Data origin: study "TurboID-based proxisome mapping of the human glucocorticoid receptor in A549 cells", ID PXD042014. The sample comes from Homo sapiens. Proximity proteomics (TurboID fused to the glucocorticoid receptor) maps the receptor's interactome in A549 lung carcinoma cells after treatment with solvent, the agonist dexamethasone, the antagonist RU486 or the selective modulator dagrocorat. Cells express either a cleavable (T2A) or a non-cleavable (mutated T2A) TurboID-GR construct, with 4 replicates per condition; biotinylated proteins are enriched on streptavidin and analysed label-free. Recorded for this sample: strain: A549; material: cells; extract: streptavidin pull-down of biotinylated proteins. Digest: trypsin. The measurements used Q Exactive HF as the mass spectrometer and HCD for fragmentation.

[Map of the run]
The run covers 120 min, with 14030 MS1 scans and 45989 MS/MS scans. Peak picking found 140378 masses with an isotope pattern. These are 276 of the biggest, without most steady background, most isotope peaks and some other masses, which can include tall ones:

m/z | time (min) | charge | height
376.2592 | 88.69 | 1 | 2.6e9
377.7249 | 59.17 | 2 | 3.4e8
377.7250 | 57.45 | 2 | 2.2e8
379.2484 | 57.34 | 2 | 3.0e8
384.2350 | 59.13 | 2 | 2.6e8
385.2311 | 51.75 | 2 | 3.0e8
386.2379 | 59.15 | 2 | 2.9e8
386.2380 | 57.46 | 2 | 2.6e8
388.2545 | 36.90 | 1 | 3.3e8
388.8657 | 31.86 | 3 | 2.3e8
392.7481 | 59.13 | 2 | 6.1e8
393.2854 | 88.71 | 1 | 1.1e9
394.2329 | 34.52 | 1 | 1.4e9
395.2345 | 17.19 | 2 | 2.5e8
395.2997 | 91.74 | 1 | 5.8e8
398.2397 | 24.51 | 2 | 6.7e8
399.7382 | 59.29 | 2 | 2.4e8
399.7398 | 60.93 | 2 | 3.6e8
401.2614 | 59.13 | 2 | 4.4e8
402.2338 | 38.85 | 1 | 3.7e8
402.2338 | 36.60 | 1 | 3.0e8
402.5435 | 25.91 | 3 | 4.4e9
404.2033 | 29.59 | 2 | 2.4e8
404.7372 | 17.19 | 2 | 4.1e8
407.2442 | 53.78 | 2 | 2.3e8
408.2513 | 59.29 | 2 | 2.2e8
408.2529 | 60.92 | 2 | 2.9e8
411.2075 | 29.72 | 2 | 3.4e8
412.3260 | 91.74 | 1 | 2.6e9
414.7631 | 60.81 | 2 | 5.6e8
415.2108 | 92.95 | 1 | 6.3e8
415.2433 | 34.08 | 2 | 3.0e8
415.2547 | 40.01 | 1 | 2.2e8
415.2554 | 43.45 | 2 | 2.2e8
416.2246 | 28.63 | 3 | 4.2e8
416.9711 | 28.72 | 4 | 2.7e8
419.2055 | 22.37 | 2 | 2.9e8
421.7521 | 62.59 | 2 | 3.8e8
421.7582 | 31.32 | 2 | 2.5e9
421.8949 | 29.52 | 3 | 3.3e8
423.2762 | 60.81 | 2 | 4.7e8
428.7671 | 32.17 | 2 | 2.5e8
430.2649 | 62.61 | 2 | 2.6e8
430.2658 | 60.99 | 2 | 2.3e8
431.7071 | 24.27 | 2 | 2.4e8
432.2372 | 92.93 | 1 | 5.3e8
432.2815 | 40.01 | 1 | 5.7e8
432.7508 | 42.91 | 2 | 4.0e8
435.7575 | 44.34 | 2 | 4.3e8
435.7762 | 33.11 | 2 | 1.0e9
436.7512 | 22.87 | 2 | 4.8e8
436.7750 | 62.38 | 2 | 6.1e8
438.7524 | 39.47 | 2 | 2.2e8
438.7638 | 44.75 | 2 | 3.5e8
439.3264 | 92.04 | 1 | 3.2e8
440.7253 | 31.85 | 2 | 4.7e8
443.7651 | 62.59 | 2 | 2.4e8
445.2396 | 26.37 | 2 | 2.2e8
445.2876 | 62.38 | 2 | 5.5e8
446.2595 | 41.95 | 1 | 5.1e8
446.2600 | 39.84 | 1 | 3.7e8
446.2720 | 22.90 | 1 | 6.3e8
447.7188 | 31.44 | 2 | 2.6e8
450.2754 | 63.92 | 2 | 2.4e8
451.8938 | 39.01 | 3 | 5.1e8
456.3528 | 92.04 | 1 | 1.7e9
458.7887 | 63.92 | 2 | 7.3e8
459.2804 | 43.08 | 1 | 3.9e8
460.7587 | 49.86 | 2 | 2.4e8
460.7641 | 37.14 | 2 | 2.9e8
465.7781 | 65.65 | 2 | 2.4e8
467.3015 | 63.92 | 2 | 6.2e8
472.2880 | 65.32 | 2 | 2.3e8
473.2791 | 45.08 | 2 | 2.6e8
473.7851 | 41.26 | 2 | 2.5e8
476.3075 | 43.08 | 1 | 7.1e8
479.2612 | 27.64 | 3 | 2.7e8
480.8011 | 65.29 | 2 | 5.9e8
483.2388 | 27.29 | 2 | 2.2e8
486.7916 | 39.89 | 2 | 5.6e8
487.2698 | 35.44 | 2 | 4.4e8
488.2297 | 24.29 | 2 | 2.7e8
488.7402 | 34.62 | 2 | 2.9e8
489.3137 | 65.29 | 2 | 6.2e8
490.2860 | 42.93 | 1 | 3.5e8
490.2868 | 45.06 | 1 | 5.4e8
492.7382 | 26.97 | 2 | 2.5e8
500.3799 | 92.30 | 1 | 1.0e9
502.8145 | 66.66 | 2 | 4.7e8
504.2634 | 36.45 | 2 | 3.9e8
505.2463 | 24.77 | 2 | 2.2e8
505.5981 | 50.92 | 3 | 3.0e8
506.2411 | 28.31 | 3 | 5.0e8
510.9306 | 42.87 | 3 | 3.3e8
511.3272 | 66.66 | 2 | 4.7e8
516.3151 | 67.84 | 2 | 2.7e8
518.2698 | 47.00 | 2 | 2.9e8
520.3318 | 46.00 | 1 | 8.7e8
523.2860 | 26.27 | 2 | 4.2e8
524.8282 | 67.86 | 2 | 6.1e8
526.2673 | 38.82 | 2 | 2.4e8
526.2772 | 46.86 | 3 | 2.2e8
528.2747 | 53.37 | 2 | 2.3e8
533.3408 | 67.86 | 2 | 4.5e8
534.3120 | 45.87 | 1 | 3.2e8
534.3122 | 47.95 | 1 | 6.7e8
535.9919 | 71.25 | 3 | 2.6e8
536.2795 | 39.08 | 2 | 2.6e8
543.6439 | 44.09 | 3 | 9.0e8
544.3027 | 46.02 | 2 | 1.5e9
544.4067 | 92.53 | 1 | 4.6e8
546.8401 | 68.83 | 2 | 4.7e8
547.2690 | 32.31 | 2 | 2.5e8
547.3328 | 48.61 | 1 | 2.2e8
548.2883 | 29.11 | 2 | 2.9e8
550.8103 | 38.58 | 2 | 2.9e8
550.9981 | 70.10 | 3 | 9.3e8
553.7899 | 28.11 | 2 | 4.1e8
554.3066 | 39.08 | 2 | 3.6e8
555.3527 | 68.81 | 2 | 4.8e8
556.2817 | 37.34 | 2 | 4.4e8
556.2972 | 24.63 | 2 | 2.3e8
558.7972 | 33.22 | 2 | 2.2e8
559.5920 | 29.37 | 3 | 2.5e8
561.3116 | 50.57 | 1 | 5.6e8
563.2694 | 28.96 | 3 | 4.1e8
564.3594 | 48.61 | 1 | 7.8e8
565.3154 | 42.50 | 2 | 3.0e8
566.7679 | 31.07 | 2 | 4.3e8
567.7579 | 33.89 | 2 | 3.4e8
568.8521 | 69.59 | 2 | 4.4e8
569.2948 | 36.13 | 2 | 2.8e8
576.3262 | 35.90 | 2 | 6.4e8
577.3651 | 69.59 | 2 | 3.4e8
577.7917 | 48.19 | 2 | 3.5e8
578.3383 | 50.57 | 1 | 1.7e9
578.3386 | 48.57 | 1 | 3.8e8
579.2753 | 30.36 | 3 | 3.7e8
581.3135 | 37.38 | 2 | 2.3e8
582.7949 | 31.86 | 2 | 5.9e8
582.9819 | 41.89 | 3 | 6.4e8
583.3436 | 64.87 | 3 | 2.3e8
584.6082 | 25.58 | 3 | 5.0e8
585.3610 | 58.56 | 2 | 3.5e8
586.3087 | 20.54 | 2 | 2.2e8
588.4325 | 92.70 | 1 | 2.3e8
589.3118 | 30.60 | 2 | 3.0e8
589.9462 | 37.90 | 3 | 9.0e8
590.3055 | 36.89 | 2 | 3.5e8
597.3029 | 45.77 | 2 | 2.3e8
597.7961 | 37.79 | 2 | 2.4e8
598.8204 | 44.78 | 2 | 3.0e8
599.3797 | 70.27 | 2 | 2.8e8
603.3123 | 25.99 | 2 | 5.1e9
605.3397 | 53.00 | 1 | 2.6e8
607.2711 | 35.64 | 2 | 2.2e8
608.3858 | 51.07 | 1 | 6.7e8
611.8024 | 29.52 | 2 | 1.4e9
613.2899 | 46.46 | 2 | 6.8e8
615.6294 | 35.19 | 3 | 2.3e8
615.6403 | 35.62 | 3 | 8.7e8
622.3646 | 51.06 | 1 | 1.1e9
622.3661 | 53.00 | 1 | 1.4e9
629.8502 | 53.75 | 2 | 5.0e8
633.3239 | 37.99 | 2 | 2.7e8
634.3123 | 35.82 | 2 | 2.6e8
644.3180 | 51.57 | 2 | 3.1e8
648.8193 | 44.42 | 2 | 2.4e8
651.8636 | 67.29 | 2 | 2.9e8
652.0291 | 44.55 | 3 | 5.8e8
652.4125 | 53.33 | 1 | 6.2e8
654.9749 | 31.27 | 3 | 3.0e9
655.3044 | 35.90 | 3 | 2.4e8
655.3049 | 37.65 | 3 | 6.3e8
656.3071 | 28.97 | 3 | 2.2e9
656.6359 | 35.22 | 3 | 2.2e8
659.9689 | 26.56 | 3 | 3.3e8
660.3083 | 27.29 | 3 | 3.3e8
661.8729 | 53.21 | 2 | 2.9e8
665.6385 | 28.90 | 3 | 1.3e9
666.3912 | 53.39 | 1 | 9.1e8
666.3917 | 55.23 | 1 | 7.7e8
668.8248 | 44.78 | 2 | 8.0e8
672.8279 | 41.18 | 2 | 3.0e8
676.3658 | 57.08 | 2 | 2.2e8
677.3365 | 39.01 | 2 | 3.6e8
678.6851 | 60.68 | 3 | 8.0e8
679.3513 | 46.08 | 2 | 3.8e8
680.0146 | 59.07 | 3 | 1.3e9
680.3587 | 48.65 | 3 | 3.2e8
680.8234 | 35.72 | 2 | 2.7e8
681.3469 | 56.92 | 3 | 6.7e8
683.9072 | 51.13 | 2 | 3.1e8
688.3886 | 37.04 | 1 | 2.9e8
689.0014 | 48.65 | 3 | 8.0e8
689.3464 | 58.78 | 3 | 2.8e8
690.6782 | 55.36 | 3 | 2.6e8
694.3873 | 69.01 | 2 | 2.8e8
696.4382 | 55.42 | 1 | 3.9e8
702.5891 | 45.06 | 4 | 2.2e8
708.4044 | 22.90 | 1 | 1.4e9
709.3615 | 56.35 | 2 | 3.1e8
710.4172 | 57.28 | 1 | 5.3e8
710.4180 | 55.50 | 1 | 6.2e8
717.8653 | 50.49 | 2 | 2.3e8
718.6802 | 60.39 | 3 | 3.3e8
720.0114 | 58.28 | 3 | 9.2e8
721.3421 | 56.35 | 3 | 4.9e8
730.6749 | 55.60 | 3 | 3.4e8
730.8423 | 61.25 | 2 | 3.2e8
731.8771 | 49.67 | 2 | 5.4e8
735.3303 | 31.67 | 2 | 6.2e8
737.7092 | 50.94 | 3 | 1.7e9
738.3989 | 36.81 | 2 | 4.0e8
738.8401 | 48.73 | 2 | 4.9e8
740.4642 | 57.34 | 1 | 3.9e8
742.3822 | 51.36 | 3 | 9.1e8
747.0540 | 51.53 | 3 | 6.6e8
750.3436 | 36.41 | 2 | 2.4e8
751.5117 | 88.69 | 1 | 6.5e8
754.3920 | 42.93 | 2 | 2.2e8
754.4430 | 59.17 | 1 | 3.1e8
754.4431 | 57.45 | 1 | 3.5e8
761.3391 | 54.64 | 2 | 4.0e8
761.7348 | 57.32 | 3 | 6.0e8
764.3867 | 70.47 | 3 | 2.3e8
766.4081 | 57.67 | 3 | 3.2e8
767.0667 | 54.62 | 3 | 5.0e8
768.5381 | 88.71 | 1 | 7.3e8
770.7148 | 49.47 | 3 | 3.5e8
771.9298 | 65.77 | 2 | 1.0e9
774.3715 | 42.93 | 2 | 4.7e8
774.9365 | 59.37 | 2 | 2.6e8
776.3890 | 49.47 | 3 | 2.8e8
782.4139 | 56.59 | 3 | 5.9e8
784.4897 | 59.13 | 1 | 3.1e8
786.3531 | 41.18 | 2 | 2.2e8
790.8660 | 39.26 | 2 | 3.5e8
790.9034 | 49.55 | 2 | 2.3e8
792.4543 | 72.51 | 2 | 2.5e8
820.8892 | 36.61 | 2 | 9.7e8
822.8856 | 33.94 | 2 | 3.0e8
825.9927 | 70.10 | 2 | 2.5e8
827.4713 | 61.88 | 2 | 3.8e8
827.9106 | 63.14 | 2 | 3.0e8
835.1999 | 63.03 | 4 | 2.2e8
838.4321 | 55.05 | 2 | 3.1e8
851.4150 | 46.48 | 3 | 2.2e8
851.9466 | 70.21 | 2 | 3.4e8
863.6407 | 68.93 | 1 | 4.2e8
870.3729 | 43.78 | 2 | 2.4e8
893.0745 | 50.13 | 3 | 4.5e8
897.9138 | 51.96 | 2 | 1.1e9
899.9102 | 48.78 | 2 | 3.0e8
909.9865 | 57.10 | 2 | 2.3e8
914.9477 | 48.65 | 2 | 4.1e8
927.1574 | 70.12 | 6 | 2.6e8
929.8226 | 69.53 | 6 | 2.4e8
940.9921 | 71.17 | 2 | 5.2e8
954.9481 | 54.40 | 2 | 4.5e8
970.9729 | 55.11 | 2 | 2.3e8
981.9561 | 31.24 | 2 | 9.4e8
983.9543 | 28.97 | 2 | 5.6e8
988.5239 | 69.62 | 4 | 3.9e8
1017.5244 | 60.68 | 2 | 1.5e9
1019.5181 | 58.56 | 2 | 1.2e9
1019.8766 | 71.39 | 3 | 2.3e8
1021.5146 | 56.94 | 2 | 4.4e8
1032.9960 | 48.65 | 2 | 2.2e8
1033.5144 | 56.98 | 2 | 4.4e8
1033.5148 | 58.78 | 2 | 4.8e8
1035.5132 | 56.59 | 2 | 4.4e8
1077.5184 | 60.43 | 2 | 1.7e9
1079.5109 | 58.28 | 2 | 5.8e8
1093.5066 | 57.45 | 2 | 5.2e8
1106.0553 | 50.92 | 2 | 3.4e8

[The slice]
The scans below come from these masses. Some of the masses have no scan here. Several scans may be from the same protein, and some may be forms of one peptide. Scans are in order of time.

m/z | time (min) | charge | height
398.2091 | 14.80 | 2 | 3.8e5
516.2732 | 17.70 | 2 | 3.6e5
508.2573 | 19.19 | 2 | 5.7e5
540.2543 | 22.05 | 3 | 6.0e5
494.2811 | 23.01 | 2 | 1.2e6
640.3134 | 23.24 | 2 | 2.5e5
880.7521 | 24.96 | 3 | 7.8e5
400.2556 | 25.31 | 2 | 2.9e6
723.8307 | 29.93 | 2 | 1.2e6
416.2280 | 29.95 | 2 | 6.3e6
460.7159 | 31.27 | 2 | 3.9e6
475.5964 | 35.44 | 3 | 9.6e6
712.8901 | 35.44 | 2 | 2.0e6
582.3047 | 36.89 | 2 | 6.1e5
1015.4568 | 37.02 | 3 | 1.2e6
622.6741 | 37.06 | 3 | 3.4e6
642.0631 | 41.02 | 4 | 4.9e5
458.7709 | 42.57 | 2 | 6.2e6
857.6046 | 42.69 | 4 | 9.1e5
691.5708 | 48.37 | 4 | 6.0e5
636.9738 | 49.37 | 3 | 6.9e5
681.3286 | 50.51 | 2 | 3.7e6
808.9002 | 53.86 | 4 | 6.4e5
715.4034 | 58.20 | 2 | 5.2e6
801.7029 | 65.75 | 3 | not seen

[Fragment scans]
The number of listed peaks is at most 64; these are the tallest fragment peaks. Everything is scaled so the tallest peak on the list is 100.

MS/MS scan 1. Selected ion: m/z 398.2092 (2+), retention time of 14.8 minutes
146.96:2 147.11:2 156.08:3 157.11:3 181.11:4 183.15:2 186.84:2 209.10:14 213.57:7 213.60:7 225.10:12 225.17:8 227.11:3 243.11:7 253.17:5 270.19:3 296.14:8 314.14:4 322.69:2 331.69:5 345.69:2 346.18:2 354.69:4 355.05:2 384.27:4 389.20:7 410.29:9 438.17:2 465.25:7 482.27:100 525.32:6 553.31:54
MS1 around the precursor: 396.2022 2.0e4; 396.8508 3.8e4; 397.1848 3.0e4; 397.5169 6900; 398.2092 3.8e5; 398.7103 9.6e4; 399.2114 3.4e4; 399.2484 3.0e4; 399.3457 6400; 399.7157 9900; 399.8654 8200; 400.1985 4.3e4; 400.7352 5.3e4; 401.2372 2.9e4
Match: RLPDAHS (90%)
From: RNA-binding protein 14 (RBM14, Q96PK6)
Assigned peaks:
  482.27 b4
  553.31 b5
  209.10 AH internal
  225.10 y2-H2O
  296.14 y3-H2O
  389.20 p-H2O++
  465.25 b4-NH3
  243.11 y2
  525.32 a5
  253.17 b2-NH3
  181.11 AH-CO internal
  314.14 y3
  270.19 b2
  345.69 b6++

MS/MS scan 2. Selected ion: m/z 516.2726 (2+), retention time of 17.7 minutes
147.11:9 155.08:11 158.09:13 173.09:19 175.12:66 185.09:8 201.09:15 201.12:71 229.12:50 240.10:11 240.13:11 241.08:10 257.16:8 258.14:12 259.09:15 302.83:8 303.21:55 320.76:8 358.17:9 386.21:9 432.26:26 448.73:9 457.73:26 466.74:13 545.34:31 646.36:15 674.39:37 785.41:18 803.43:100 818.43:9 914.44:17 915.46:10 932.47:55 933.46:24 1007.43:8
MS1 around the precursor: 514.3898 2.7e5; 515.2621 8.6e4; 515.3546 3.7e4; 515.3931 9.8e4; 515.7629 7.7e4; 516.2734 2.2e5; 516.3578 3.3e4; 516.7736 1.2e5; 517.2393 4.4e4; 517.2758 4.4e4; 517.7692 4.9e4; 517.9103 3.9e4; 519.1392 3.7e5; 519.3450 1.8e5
Match: VEEELEKR (99%)
From: Arginine and glutamate-rich protein 1 (ARGLU1, Q9NWB6)
Assigned peaks:
  803.43 y6
  201.12 a2
  175.12 y1
  303.21 y2
  932.47 y7
  229.12 b2
  674.39 y5
  545.34 y4
  457.73 y7-H2O++
  432.26 y3
  785.41 y6-H2O
  259.09 EE internal
  158.09 y1-NH3
  466.74 y7++
  258.14 EK internal
  241.08 EE-H2O internal

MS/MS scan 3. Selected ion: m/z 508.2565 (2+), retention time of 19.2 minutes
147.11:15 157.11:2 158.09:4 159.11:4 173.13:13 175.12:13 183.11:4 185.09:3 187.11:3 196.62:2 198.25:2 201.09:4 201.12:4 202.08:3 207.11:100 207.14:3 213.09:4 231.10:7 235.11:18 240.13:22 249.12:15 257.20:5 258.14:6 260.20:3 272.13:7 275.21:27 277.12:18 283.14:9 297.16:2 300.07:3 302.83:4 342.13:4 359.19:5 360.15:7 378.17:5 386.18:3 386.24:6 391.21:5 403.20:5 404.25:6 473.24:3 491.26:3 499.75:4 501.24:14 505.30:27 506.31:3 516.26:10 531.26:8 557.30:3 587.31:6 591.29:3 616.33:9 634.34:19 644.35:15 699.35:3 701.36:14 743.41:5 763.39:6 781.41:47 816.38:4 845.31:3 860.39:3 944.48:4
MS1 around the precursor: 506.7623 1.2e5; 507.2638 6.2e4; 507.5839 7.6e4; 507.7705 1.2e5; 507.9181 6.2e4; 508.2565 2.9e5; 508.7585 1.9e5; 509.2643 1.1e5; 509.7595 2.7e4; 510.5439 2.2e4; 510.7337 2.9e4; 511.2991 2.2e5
Match: AYFETEKK (99%)
From: Isoform 2 of Eukaryotic peptide chain release factor GTP-binding subunit ERF3A (GSPT1, P15170-2) (or a close relative)
Assigned peaks:
  207.11 a2
  781.41 y6
  275.21 y2
  505.30 y4
  240.13 EK-H2O internal
  634.34 y5
  277.12 FE internal
  235.11 b2
  147.11 y1
  249.12 FE-CO internal
  616.33 y5-H2O
  231.10 ET internal
  360.15 FET-H2O internal
  404.25 y3
  258.14 EK internal
  386.24 y3-H2O
  359.19 TEK internal
  257.20 y2-H2O
  391.21 y6++
  378.17 FET internal
  944.48 y7
  499.75 p-NH3++
  213.09 ET-H2O internal

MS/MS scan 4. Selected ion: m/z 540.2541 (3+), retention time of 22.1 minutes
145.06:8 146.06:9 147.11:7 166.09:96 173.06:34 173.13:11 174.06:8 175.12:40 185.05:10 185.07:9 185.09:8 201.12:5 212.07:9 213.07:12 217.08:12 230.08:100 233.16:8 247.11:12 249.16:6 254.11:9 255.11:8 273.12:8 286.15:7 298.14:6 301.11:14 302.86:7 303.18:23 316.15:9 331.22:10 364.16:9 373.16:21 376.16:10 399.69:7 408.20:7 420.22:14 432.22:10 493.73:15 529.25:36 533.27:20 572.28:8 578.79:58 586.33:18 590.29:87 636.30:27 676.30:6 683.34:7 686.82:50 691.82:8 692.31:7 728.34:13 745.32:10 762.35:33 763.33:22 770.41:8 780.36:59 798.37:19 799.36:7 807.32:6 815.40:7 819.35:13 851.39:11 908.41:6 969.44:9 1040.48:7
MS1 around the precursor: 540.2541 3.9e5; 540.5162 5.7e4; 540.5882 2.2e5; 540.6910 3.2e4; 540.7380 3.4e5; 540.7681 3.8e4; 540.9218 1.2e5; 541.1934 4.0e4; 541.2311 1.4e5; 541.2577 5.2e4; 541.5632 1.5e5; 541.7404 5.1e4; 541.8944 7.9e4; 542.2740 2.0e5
Match: VM[+15.9949]TDVAGNPEEERR (99%)
From: SWI/SNF-related matrix-associated actin-dependent regulator of chromatin subfamily D member 3 (SMARCD3, Q6STE5)
Assigned peaks:
  578.79 y10++
  686.82 y12++
  175.12 y1
  529.25 y9++
  636.30 y11++
  798.37 y6-NH3
  493.73 y8++
  247.11 b2
  331.22 y2
  316.15 TDV internal
  969.44 y8-NH3
  572.28 y4-NH3
  408.20 y6++
  815.40 y6
  286.15 y4-H2O++
  399.69 y6-NH3++
  1040.48 y9-NH3
  298.14 TDV-H2O internal

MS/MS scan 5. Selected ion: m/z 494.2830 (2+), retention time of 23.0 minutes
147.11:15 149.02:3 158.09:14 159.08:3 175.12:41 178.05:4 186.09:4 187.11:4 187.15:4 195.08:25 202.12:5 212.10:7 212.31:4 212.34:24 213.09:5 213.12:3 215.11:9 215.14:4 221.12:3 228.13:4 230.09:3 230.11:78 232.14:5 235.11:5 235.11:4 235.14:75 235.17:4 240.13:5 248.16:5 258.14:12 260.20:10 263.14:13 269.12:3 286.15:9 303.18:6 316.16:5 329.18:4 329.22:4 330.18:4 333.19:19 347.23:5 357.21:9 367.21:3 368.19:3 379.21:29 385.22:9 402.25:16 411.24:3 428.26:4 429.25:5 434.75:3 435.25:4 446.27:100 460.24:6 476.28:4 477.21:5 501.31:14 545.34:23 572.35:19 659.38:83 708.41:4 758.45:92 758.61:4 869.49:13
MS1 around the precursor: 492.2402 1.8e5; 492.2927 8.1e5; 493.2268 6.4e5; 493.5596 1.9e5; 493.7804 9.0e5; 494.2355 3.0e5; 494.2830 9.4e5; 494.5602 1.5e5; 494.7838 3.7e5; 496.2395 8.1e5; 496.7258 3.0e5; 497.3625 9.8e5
Match: TQVSAVVQR (99%)
From: Tripartite motif-containing protein 16 (TRIM16, O95361)
Assigned peaks:
  758.45 y7
  659.38 y6
  230.11 b2
  175.12 y1
  572.35 y5
  402.25 y3
  158.09 y1-NH3
  501.31 y4
  869.49 y8-NH3
  258.14 VSA internal
  286.15 y2-NH3
  385.22 y3-NH3
  357.21 VSAV internal
  212.10 b2-H2O
  303.18 y2
  202.12 a2
  213.09 b2-NH3
  240.13 VSA-H2O internal
  228.13 QV internal
  329.18 b3
  187.11 VS internal
  159.08 SA internal
  434.75 y8-H2O++

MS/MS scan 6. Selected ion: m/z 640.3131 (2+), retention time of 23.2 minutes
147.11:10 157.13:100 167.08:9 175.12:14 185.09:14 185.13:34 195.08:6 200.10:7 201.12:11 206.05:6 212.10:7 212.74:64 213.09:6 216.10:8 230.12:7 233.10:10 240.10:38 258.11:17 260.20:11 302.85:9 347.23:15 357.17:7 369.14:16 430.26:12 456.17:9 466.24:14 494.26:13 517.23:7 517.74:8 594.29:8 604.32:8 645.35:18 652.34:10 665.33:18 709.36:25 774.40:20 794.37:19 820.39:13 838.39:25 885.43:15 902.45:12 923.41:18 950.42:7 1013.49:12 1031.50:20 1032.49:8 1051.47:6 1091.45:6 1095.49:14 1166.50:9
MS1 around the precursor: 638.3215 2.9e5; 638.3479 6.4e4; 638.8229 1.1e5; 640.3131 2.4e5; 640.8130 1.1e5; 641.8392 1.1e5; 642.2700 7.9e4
Match: AIEQESQM[+15.9949]SLK (99%)
From: PMS1 protein homolog 1 (PMS1, P54277)
Assigned peaks:
  157.13 a2
  185.13 b2
  838.39 y7
  709.36 y6
  774.40 y7-CH4SO
  1031.50 y9-CH4SO
  645.35 y6-CH4SO
  347.23 y3
  1095.49 y9
  494.26 y4
  820.39 y7-H2O
  430.26 y4-CH4SO
  902.45 y8-CH4SO
  260.20 y2
  147.11 y1
  604.32 y5-H2O

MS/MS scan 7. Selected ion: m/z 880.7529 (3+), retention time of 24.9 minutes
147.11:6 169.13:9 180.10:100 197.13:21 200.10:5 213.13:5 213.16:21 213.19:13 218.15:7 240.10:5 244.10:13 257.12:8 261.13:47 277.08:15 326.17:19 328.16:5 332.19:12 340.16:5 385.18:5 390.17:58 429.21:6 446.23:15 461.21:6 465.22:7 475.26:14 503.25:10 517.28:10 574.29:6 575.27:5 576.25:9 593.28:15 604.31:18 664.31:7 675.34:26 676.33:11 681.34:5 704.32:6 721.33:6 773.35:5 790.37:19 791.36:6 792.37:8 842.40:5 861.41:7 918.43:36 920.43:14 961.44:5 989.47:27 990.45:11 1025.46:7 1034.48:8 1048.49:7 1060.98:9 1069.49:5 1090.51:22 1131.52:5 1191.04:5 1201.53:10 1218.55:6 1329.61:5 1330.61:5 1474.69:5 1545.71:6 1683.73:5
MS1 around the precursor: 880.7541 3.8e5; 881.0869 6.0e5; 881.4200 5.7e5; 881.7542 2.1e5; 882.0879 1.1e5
Match: not identified

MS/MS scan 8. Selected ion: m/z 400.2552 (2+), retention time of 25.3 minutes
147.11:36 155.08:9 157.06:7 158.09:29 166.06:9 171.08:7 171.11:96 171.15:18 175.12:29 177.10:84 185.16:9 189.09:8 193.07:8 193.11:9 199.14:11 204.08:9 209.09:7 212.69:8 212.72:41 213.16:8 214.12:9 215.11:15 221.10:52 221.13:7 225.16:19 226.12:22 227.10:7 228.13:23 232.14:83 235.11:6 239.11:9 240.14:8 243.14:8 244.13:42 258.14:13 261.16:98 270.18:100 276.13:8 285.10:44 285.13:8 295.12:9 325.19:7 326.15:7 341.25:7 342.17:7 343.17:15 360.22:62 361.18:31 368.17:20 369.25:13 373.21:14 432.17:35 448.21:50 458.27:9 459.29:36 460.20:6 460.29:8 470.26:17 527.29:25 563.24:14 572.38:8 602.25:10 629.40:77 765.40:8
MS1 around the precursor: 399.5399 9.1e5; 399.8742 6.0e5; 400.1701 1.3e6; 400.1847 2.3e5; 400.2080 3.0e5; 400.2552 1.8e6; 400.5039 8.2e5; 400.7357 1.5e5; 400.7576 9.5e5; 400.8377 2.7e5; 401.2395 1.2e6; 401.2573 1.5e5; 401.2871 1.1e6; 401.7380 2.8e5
Match: LGGGVGVIK (60%); NLLAQIK (25%)
Different peptides fit this precursor.
From: Kelch-like protein 20 (KLHL20, Q9Y2M5), if the peptide is right
Assigned peaks (best match):
  171.11 b2
  629.40 y7
  147.11 y1
  228.13 b3
  572.38 y6
  341.25 y3-H2O

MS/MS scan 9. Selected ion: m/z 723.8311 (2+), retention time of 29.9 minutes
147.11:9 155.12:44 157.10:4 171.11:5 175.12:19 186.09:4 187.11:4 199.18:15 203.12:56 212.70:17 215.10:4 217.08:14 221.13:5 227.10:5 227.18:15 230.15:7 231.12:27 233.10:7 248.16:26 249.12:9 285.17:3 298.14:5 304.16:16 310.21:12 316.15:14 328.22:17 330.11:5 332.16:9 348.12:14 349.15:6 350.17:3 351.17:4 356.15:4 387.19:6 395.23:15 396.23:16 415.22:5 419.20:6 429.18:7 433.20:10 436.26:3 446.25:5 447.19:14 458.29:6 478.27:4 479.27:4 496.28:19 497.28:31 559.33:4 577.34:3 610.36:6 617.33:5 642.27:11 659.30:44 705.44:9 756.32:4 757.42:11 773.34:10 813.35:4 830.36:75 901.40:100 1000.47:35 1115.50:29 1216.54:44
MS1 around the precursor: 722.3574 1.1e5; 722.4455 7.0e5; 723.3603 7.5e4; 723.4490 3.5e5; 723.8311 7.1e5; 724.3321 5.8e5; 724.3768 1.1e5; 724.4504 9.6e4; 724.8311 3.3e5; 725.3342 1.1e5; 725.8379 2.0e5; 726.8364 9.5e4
Match: VMTDVAGNPEEER (99%)
From: SWI/SNF-related matrix-associated actin-dependent regulator of chromatin subfamily D member 3 (SMARCD3, Q6STE5)
Assigned peaks:
  901.40 y8
  830.36 y7
  203.12 a2
  659.30 y5
  1216.54 y11
  1000.47 y9
  1115.50 y10
  231.12 b2
  175.12 y1
  304.16 y2
  316.15 TDV internal
  447.19 b4
  348.12 MTD internal
  217.08 TD internal
  642.27 y5-NH3
  773.34 y6
  433.20 y3
  332.16 b3
  429.18 b4-H2O
  233.10 MT internal
  171.11 VA internal
  330.11 MTD-H2O internal
  227.10 PE internal
  298.14 TDV-H2O internal
  187.11 DV-CO internal
  756.32 y6-NH3
  215.10 DV internal

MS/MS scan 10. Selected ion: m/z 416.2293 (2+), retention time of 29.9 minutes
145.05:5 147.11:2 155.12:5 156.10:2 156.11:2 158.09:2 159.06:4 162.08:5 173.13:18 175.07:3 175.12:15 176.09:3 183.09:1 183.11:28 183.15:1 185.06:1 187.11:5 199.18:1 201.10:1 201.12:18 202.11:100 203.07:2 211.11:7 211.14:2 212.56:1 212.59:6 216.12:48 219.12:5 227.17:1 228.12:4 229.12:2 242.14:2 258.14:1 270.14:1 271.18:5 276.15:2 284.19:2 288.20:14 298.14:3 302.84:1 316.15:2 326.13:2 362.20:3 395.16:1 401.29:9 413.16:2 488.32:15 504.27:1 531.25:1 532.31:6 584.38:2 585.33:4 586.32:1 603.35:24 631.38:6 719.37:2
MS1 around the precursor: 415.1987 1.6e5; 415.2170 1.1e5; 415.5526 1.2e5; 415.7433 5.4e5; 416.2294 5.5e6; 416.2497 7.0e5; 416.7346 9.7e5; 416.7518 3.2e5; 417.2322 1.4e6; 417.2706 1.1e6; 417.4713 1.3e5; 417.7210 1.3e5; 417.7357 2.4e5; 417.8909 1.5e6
Match: EVSDLIR (65%); VESDILR (25%)
Different peptides fit this precursor.
From: MutS protein homolog 5 (MSH5, O43196), if the peptide is right
Assigned peaks (best match):
  603.35 y5
  201.12 a2
  175.12 y1
  288.20 y2
  401.29 y3
  211.11 b2-H2O
  271.18 y2-NH3
  585.33 y5-H2O
  298.14 b3-H2O
  316.15 b3
  158.09 y1-NH3
  413.16 b4-H2O
  229.12 b2
  586.32 y5-NH3

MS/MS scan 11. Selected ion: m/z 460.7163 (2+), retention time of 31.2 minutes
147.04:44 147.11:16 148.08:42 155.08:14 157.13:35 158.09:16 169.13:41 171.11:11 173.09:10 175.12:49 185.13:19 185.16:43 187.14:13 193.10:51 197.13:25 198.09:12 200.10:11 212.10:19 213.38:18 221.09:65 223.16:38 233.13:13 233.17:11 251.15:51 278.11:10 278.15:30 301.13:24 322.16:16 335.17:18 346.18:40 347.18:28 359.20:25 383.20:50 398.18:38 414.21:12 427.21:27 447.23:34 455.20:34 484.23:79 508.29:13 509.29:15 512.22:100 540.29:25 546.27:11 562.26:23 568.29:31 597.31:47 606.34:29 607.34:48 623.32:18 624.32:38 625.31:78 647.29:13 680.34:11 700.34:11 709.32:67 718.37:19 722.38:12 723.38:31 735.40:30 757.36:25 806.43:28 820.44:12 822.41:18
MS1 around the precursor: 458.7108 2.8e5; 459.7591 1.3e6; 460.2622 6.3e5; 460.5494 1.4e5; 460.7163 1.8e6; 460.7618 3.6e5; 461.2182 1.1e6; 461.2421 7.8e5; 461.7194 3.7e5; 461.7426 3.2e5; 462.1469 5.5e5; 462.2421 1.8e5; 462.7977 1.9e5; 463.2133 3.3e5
Match: YNPQENR (90%)
From: Kelch-like protein 20 (KLHL20, Q9Y2M5)
Assigned peaks:
  625.31 y5-H2O
  175.12 y1
  757.36 y6
  158.09 y1-NH3
  322.16 y5++
  546.27 y4
  278.11 b2

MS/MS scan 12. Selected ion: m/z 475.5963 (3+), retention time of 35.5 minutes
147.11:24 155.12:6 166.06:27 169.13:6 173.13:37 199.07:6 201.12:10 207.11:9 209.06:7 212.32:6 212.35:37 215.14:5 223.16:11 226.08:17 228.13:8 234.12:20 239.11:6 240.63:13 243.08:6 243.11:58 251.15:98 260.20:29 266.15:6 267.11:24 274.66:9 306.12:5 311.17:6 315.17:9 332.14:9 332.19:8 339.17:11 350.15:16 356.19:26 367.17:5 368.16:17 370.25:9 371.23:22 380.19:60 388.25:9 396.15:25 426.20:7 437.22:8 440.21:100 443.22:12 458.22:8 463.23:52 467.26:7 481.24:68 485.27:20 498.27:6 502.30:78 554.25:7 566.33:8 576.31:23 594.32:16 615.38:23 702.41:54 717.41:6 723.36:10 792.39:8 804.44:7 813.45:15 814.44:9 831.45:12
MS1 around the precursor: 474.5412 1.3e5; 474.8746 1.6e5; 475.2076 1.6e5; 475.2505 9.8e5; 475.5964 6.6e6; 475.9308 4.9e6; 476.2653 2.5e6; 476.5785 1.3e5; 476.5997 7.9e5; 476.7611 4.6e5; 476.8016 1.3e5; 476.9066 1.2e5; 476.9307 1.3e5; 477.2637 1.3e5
Match: IHETIESINQLK (99%)
From: SWI/SNF-related matrix-associated actin-dependent regulator of chromatin subfamily D member 3 (SMARCD3, Q6STE5) (or a close relative)
Assigned peaks:
  251.15 b2
  502.30 y4
  481.24 b4
  380.19 b3
  243.11 NQ internal
  702.41 y6
  463.23 b4-H2O
  173.13 SI-CO internal
  260.20 y2
  356.19 INQ internal
  267.11 HE internal
  147.11 y1
  615.38 y5
  576.31 b5-H2O
  371.23 y3-NH3
  485.27 y4-NH3
  368.16 HET internal
  594.32 b5
  350.15 HET-H2O internal
  813.45 y7-H2O
  443.22 SINQ internal
  831.45 y7
  223.16 a2
  201.12 SI internal
  723.36 b6
  388.25 y3
  315.17 SIN internal
  370.25 y3-H2O
  814.44 y7-NH3
  228.13 IN internal
  792.39 b7-H2O
  566.33 a5
  239.11 HE-CO internal
  215.14 TI internal

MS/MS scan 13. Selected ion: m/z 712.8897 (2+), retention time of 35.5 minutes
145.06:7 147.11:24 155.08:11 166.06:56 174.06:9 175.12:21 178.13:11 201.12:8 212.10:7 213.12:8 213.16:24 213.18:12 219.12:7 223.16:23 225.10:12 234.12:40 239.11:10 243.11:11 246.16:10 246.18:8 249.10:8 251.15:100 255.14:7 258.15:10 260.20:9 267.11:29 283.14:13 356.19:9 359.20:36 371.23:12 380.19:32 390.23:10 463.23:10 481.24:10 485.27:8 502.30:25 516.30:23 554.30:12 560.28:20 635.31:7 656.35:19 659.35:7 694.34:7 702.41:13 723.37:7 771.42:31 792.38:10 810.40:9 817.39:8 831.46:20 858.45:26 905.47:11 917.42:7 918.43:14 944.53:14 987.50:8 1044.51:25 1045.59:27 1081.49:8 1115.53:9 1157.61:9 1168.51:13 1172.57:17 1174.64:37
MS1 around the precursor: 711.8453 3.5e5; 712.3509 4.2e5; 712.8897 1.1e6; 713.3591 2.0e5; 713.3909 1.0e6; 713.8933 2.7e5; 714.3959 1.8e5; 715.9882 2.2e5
The same neutral mass as scan 12, at another charge and at about the same time. Recurring here: that scan's b3, b4, b6, y1, y2, y4, y6 and y7.
Match: IHETIESINQLK (99%)
From: SWI/SNF-related matrix-associated actin-dependent regulator of chromatin subfamily D member 3 (SMARCD3, Q6STE5) (or a close relative)
Assigned peaks:
  251.15 b2
  1174.64 y10
  380.19 b3
  267.11 HE internal
  1045.59 y9
  502.30 y4
  147.11 y1
  223.16 a2
  831.46 y7
  656.35 y11++
  944.53 y8
  702.41 y6
  371.23 y3-NH3
  243.11 NQ internal
  905.47 b8-H2O
  792.38 b7-H2O
  239.11 HE-CO internal
  463.23 b4-H2O
  481.24 b4
  810.40 b7
  356.19 INQ internal
  260.20 y2
  201.12 SI internal
  485.27 y4-NH3
  249.10 HE-H2O internal
  723.37 b6

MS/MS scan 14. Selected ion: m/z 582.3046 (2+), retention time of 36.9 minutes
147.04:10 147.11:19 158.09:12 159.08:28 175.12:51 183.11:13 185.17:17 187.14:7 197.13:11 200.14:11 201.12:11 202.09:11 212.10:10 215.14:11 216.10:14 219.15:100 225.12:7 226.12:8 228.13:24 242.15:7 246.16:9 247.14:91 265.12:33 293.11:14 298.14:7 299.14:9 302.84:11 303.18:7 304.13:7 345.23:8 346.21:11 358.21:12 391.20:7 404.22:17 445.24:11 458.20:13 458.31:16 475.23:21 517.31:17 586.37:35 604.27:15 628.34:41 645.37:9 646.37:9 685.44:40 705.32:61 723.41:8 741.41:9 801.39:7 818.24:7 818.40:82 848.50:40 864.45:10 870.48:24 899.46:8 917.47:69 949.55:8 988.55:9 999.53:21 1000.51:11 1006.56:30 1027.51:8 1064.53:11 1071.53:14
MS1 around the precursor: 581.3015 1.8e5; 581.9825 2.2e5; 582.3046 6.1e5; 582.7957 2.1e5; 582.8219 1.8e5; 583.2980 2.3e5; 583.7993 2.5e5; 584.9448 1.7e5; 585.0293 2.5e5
Match: VFVLTENGER (99%)
From: Calmin (CLMN, Q96JQ2)
Assigned peaks:
  219.15 a2
  247.14 b2
  818.40 y7
  917.47 y8
  705.32 y6
  175.12 y1
  475.23 y4
  604.27 y5
  458.20 y4-NH3
  158.09 y1-NH3
  346.21 b3
  1064.53 y9
  197.13 LT-H2O internal
  215.14 LT internal
  899.46 y8-H2O
  187.14 LT-CO internal

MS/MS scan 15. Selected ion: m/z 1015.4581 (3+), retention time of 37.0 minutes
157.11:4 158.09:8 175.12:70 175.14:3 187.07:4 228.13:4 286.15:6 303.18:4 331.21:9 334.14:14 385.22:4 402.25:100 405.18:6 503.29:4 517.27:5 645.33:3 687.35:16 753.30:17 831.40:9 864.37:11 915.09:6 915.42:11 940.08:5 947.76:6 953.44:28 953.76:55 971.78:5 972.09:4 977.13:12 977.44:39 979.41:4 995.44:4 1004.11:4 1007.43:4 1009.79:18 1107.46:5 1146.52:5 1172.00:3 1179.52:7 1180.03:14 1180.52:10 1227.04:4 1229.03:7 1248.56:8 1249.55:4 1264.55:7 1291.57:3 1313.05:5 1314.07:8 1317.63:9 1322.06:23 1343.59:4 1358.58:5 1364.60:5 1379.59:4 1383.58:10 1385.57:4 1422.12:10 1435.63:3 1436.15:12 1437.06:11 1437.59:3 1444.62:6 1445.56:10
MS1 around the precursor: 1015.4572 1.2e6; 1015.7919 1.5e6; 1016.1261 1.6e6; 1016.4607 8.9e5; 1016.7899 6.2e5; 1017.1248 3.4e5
Match: no peptide assigned

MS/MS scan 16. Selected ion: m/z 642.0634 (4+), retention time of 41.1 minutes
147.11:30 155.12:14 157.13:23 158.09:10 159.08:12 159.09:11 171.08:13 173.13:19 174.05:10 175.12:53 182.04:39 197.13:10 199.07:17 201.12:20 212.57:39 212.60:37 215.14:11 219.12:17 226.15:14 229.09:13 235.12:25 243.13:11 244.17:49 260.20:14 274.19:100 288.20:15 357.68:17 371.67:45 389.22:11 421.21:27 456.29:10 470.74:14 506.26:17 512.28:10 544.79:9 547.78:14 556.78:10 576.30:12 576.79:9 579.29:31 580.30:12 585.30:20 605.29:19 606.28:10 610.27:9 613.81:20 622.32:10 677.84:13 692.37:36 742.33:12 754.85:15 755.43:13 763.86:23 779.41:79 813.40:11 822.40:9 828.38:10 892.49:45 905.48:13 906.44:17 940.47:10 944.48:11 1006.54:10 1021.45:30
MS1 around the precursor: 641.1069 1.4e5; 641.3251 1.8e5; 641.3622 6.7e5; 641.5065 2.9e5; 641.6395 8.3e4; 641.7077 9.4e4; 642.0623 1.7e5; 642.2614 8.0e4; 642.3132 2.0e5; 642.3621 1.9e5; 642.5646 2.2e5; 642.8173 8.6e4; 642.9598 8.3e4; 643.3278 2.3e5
Match: HPNQQHVVATGGQDGM[+15.9949]LSIW[+3.9949]DVR (90%)
From: Nucleoporin Nup43 (NUP43, Q8NFH3)
Assigned peaks:
  274.19 y2
  779.41 y6
  175.12 y1
  371.67 b6++
  892.49 y7
  692.37 y5
  579.29 y4
  421.21 b7++
  235.12 b2
  763.86 b15++
  613.81 b12++
  201.12 LS internal
  585.30 b11++
  173.13 LS-CO internal
  605.29 b5
  506.26 b9++
  754.85 b15-H2O++
  547.78 b10-H2O++
  470.74 b8++
  677.84 b13++
  159.08 TG internal
  576.30 b11-H2O++
  742.33 b6
  813.40 y15++
  159.09 Imm-W
  389.22 y3
  940.47 b8
  556.78 b10++
  828.38 b16-H2O++
  606.28 y10++
  158.09 y1-NH3
  576.79 b11-NH3++

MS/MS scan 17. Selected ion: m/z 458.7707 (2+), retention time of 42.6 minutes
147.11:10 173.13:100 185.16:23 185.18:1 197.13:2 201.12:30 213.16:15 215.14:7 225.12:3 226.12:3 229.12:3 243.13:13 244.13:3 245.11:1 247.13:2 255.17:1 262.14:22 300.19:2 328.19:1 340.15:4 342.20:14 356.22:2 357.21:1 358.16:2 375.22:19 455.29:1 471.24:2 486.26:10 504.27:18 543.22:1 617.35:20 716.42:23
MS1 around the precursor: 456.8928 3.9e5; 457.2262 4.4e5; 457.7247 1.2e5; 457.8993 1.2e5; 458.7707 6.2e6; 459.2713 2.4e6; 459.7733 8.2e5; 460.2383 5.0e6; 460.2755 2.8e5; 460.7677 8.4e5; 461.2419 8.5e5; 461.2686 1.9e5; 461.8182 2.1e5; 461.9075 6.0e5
Match: SLVIELDK (99%)
From: SWI/SNF-related matrix-associated actin-dependent regulator of chromatin subfamily D member 3 (SMARCD3, Q6STE5) (or a close relative)
Assigned peaks:
  173.13 a2
  201.12 b2
  716.42 y6
  185.16 LV-CO internal
  262.14 y2
  617.35 y5
  375.22 y3
  504.27 y4
  213.16 LV internal
  342.20 VIE internal
  243.13 IE internal
  147.11 y1
  486.26 y4-H2O
  215.14 IE-CO internal
  340.15 ELD-H2O internal
  244.13 y2-H2O
  229.12 LD internal
  225.12 IE-H2O internal
  300.19 b3
  358.16 ELD internal
  471.24 IELD internal
  356.22 IEL internal
  245.11 y2-NH3
  455.29 LVIE internal
  357.21 y3-H2O

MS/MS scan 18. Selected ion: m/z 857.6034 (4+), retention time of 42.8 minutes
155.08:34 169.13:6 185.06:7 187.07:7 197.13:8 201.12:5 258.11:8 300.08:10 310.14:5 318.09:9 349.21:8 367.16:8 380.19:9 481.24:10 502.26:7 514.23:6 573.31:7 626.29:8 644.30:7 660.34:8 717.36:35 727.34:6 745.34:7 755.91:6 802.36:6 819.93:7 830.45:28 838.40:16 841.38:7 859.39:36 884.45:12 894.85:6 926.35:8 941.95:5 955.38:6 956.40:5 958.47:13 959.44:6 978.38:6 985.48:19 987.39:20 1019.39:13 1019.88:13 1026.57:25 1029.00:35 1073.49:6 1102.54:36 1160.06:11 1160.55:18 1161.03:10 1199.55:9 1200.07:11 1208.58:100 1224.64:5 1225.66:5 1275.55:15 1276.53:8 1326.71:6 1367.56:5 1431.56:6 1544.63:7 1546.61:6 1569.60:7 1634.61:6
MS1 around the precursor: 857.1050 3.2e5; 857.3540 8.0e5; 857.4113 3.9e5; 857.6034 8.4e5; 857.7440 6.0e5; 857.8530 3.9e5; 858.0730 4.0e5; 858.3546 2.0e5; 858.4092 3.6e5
Match: IEHTYTGGVDSDLGEAM[+15.9949]SDCDPDGPLM[+15.9949]CHTTK (90%)
From: 116 kDa U5 small nuclear ribonucleoprotein component (EFTUD2, Q15029)
Assigned peaks:
  859.39 b8
  1275.55 b12
  958.47 b9
  481.24 b4
  380.19 b3
  626.29 b5-H2O
  349.21 y3
  841.38 b8-H2O
  644.30 b5
  745.34 b6
  727.34 b6-H2O
  1073.49 b10
  802.36 b7

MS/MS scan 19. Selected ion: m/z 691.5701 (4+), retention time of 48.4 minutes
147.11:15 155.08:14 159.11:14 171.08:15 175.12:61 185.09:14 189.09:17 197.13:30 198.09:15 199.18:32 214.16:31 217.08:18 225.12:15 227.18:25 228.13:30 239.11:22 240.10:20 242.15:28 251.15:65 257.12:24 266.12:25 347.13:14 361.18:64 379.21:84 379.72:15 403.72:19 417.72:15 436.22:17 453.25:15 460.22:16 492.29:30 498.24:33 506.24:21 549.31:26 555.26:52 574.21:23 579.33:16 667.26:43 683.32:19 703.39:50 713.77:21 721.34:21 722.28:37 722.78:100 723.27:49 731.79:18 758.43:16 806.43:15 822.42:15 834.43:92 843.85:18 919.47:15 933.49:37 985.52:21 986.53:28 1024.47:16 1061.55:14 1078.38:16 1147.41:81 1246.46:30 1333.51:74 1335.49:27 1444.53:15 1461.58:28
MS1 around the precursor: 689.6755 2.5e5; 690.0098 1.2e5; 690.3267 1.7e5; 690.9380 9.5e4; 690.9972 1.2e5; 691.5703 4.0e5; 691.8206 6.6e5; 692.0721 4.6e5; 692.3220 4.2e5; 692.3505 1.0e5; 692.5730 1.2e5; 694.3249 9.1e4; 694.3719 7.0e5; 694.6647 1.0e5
Match: IHQIGPGMVQQIQSVCM[+15.9949]E[-18.0106]CQGHGER (85%)
From: DnaJ homolog subfamily A member 1 (DNAJA1, P31689)
Assigned peaks:
  722.78 y13-NH3++
  834.43 b8
  379.21 b3
  1147.41 y10
  1333.51 y12
  251.15 b2
  361.18 y3
  175.12 y1
  555.26 y5
  703.39 b7
  667.26 y12++
  722.28 y13-H2O++
  933.49 b9
  498.24 y4
  214.16 QI-CO internal
  228.13 VQ internal
  1246.46 y11
  492.29 b4
  1461.58 y13
  242.15 QI internal
  549.31 b5
  266.12 HQ internal
  257.12 QQ internal
  574.21 y10++
  683.32 y6
  806.43 a8
  1444.53 y13-NH3
  417.72 b8++
  155.08 GP internal
  1061.55 b10

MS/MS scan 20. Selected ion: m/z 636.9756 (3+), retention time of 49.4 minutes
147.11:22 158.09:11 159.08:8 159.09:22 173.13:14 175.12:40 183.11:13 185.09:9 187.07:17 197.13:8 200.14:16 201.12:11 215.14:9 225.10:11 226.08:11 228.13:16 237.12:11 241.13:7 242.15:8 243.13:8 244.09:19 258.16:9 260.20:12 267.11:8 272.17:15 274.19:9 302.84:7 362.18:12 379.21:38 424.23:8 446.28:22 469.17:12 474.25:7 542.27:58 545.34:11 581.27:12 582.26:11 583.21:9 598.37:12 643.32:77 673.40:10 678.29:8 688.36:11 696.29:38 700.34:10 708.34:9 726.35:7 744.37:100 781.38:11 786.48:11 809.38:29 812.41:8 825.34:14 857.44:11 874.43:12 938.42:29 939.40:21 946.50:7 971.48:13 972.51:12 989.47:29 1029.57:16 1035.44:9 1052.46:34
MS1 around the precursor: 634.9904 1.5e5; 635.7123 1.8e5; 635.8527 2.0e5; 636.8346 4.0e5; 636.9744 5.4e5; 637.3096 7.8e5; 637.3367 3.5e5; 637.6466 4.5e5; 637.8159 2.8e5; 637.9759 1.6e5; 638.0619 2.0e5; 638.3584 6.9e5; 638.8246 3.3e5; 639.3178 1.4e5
Match: INSHEDLENLTTYGFR (99%)
From: PMS1 protein homolog 1 (PMS1, P54277)
Assigned peaks:
  744.37 y6
  643.32 y5
  542.27 y4
  175.12 y1
  696.29 b6
  379.21 y3
  1052.46 b9
  809.38 b7
  938.42 b8
  244.09 EN internal
  228.13 b2
  200.14 a2
  581.27 b5
  469.17 SHED internal
  362.18 y3-NH3
  225.10 SH internal
  781.38 a7
  158.09 y1-NH3
  857.44 y7
  226.08 EN-H2O internal
  1035.44 b9-NH3
  215.14 LT internal
  243.13 LE internal
  267.11 HE internal
  678.29 b6-H2O
  197.13 LT-H2O internal
  726.35 y6-H2O

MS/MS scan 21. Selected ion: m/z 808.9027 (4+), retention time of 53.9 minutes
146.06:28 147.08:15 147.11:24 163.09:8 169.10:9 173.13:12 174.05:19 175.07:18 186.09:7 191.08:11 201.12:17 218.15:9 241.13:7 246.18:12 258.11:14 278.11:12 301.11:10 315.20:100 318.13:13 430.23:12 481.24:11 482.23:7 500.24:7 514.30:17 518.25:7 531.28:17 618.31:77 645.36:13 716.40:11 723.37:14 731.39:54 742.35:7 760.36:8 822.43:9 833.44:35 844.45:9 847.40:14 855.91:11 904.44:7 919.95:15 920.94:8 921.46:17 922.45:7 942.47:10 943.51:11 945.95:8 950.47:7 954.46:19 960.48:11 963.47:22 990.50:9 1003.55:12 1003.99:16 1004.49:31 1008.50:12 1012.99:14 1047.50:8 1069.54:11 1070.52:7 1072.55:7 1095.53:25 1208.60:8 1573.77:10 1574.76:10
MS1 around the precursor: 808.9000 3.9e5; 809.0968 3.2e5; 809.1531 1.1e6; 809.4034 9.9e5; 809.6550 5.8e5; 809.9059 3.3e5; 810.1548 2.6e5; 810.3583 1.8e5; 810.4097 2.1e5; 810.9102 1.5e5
Match: SSTFLSHSISNQANVHQSVISSW[+3.9949]LSTDPAK (90%)
From: Nucleoporin Nup43 (NUP43, Q8NFH3)
Assigned peaks:
  315.20 y3
  618.31 y6
  731.39 y7
  1004.49 b19-NH3++
  1095.53 y10
  147.11 y1
  963.47 b18++
  954.46 b18-H2O++
  175.07 b2
  201.12 y2-NH3
  531.28 y5
  921.46 y8
  1003.99 b19-H2O++
  919.95 b17++
  147.08 a2
  258.11 b3-H2O
  847.40 b8
  1012.99 b19++
  278.11 SW[+3.9949] internal
  430.23 y4
  1008.50 y9
  960.48 b9
  1069.54 b20++
  855.91 b16++
  942.47 b9-H2O
  1573.77 b15
  218.15 y2
  990.50 y9-H2O
  169.10 PA internal
  1047.50 b10
  760.36 b7
  904.44 y8-NH3
  186.09 AN internal
  742.35 b7-H2O

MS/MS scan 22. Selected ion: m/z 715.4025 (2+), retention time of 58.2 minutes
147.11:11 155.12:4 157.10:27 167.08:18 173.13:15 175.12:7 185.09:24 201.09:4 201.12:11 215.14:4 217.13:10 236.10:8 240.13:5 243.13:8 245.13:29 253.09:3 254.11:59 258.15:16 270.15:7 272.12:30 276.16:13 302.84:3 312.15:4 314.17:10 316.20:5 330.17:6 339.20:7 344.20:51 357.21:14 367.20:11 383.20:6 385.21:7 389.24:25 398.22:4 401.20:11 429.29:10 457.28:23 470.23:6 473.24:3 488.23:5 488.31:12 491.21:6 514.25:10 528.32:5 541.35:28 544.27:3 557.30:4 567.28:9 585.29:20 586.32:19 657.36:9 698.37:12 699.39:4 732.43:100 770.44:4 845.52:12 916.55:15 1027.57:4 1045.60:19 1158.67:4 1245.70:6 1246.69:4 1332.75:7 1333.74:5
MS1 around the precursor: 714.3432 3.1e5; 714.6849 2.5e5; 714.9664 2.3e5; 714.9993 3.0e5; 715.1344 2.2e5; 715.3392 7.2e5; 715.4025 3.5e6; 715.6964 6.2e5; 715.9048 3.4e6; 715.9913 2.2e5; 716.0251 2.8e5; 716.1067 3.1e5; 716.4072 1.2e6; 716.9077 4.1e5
Match: PSSIEAIPFVIEK (99%)
From: 2-hydroxyacyl-CoA lyase 1 (HACL1, Q9UJ83)
Assigned peaks:
  732.43 y6
  254.11 b3-H2O
  344.20 PFV internal
  272.12 b3
  245.13 PF internal
  157.10 a2
  389.24 y3
  185.09 b2
  457.28 IPFV internal
  585.29 b6
  586.32 PFVIE internal
  1045.60 y9
  167.08 b2-H2O
  258.15 y2-H2O
  916.55 y8
  173.13 SI-CO internal
  357.21 a4
  276.16 y2
  845.52 y7
  698.37 b7
  488.31 y4
  147.11 y1
  201.12 SI internal
  401.20 SIEA internal
  367.20 b4-H2O
  514.25 b5
  217.13 PF-CO internal
  314.17 IEA internal
  567.28 b6-H2O
  243.13 IE internal
  1332.75 y12
  385.21 b4
  330.17 SIE internal
  1245.70 y11
  201.09 EA internal
  557.30 a6
  1027.57 y9-H2O
  1158.67 y10
  312.15 SIE-H2O internal
  215.14 IE-CO internal

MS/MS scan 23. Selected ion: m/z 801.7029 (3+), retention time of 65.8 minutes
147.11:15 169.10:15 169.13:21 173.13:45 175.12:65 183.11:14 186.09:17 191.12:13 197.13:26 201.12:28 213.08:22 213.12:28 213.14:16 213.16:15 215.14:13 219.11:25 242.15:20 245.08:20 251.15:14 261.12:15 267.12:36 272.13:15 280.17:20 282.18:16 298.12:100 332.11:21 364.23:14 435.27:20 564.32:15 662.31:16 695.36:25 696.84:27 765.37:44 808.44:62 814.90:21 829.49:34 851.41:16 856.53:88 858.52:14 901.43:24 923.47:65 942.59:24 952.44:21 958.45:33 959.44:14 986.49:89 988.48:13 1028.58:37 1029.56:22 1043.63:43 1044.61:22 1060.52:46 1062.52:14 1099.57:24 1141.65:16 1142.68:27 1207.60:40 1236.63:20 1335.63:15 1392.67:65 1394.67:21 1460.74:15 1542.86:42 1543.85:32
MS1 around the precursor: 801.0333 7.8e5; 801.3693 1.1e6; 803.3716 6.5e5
Match: CPVTVCGDVHGQFHDLMELFR (99%)
From: Serine/threonine-protein phosphatase 2A catalytic subunit alpha isoform (PPP2CA, P67775) (or a close relative)
Assigned peaks:
  175.12 y1
  923.47 y7
  1392.67 y11
  808.44 y6
  1060.52 y8
  765.37 y12++
  1207.60 y9
  696.84 y11++
  695.36 y5
  952.44 y16++
  814.90 y13++
  435.27 y3
  564.32 y4
  272.13 GDV internal

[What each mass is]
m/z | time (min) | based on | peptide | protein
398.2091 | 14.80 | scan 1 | RLPDAHS | RBM14
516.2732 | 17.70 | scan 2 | VEEELEKR | ARGLU1
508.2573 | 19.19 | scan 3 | AYFETEKK | GSPT1 (or a close relative)
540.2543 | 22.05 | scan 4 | VM[+15.9949]TDVAGNPEEERR | SMARCD3
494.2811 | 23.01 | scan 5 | TQVSAVVQR | TRIM16
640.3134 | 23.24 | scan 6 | AIEQESQM[+15.9949]SLK | PMS1
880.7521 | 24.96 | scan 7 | unlabelled | -
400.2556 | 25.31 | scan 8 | LGGGVGVIK (uncertain) | KLHL20, if the peptide is right
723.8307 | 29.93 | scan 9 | VMTDVAGNPEEER | SMARCD3
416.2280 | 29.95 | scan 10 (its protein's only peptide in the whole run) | EVSDLIR (uncertain) | MSH5, if the peptide is right (rests on one peptide)
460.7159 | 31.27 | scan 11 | YNPQENR | KLHL20
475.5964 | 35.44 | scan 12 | IHETIESINQLK | SMARCD3 (or a close relative)
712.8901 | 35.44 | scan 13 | IHETIESINQLK | SMARCD3 (or a close relative)
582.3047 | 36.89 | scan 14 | VFVLTENGER | CLMN
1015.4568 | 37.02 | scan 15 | unlabelled | -
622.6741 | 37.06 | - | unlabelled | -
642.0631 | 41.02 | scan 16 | HPNQQHVVATGGQDGM[+15.9949]LSIW[+3.9949]DVR | NUP43
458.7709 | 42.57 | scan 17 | SLVIELDK | SMARCD3 (or a close relative)
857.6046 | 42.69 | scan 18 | IEHTYTGGVDSDLGEAM[+15.9949]SDCDPDGPLM[+15.9949]CHTTK | EFTUD2
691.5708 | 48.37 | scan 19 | IHQIGPGMVQQIQSVCM[+15.9949]E[-18.0106]CQGHGER | DNAJA1
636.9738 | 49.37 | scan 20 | INSHEDLENLTTYGFR | PMS1
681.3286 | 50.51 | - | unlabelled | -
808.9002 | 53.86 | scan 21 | SSTFLSHSISNQANVHQSVISSW[+3.9949]LSTDPAK | NUP43
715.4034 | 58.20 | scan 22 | PSSIEAIPFVIEK | HACL1
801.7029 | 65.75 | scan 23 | CPVTVCGDVHGQFHDLMELFR | PPP2CA (or a close relative)

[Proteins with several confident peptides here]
- Scans 4, 9, 12, 13 and 17: 4 peptides of SWI/SNF-related matrix-associated actin-dependent regulator of chromatin subfamily D member 3 (SMARCD3, Q6STE5). These scans cover residues 207-214, 392-403 and 433-446 of its 483 residues. 2 of the peptides could also come from a close relative.
- Scans 6 and 20: 2 peptides of PMS1 protein homolog 1 (PMS1, P54277). These scans cover residues 78-93 and 638-648 of its 932 residues.
- Scans 16 and 21: 2 peptides of Nucleoporin Nup43 (NUP43, Q8NFH3). These scans cover residues 226-248 and 308-337 of its 380 residues.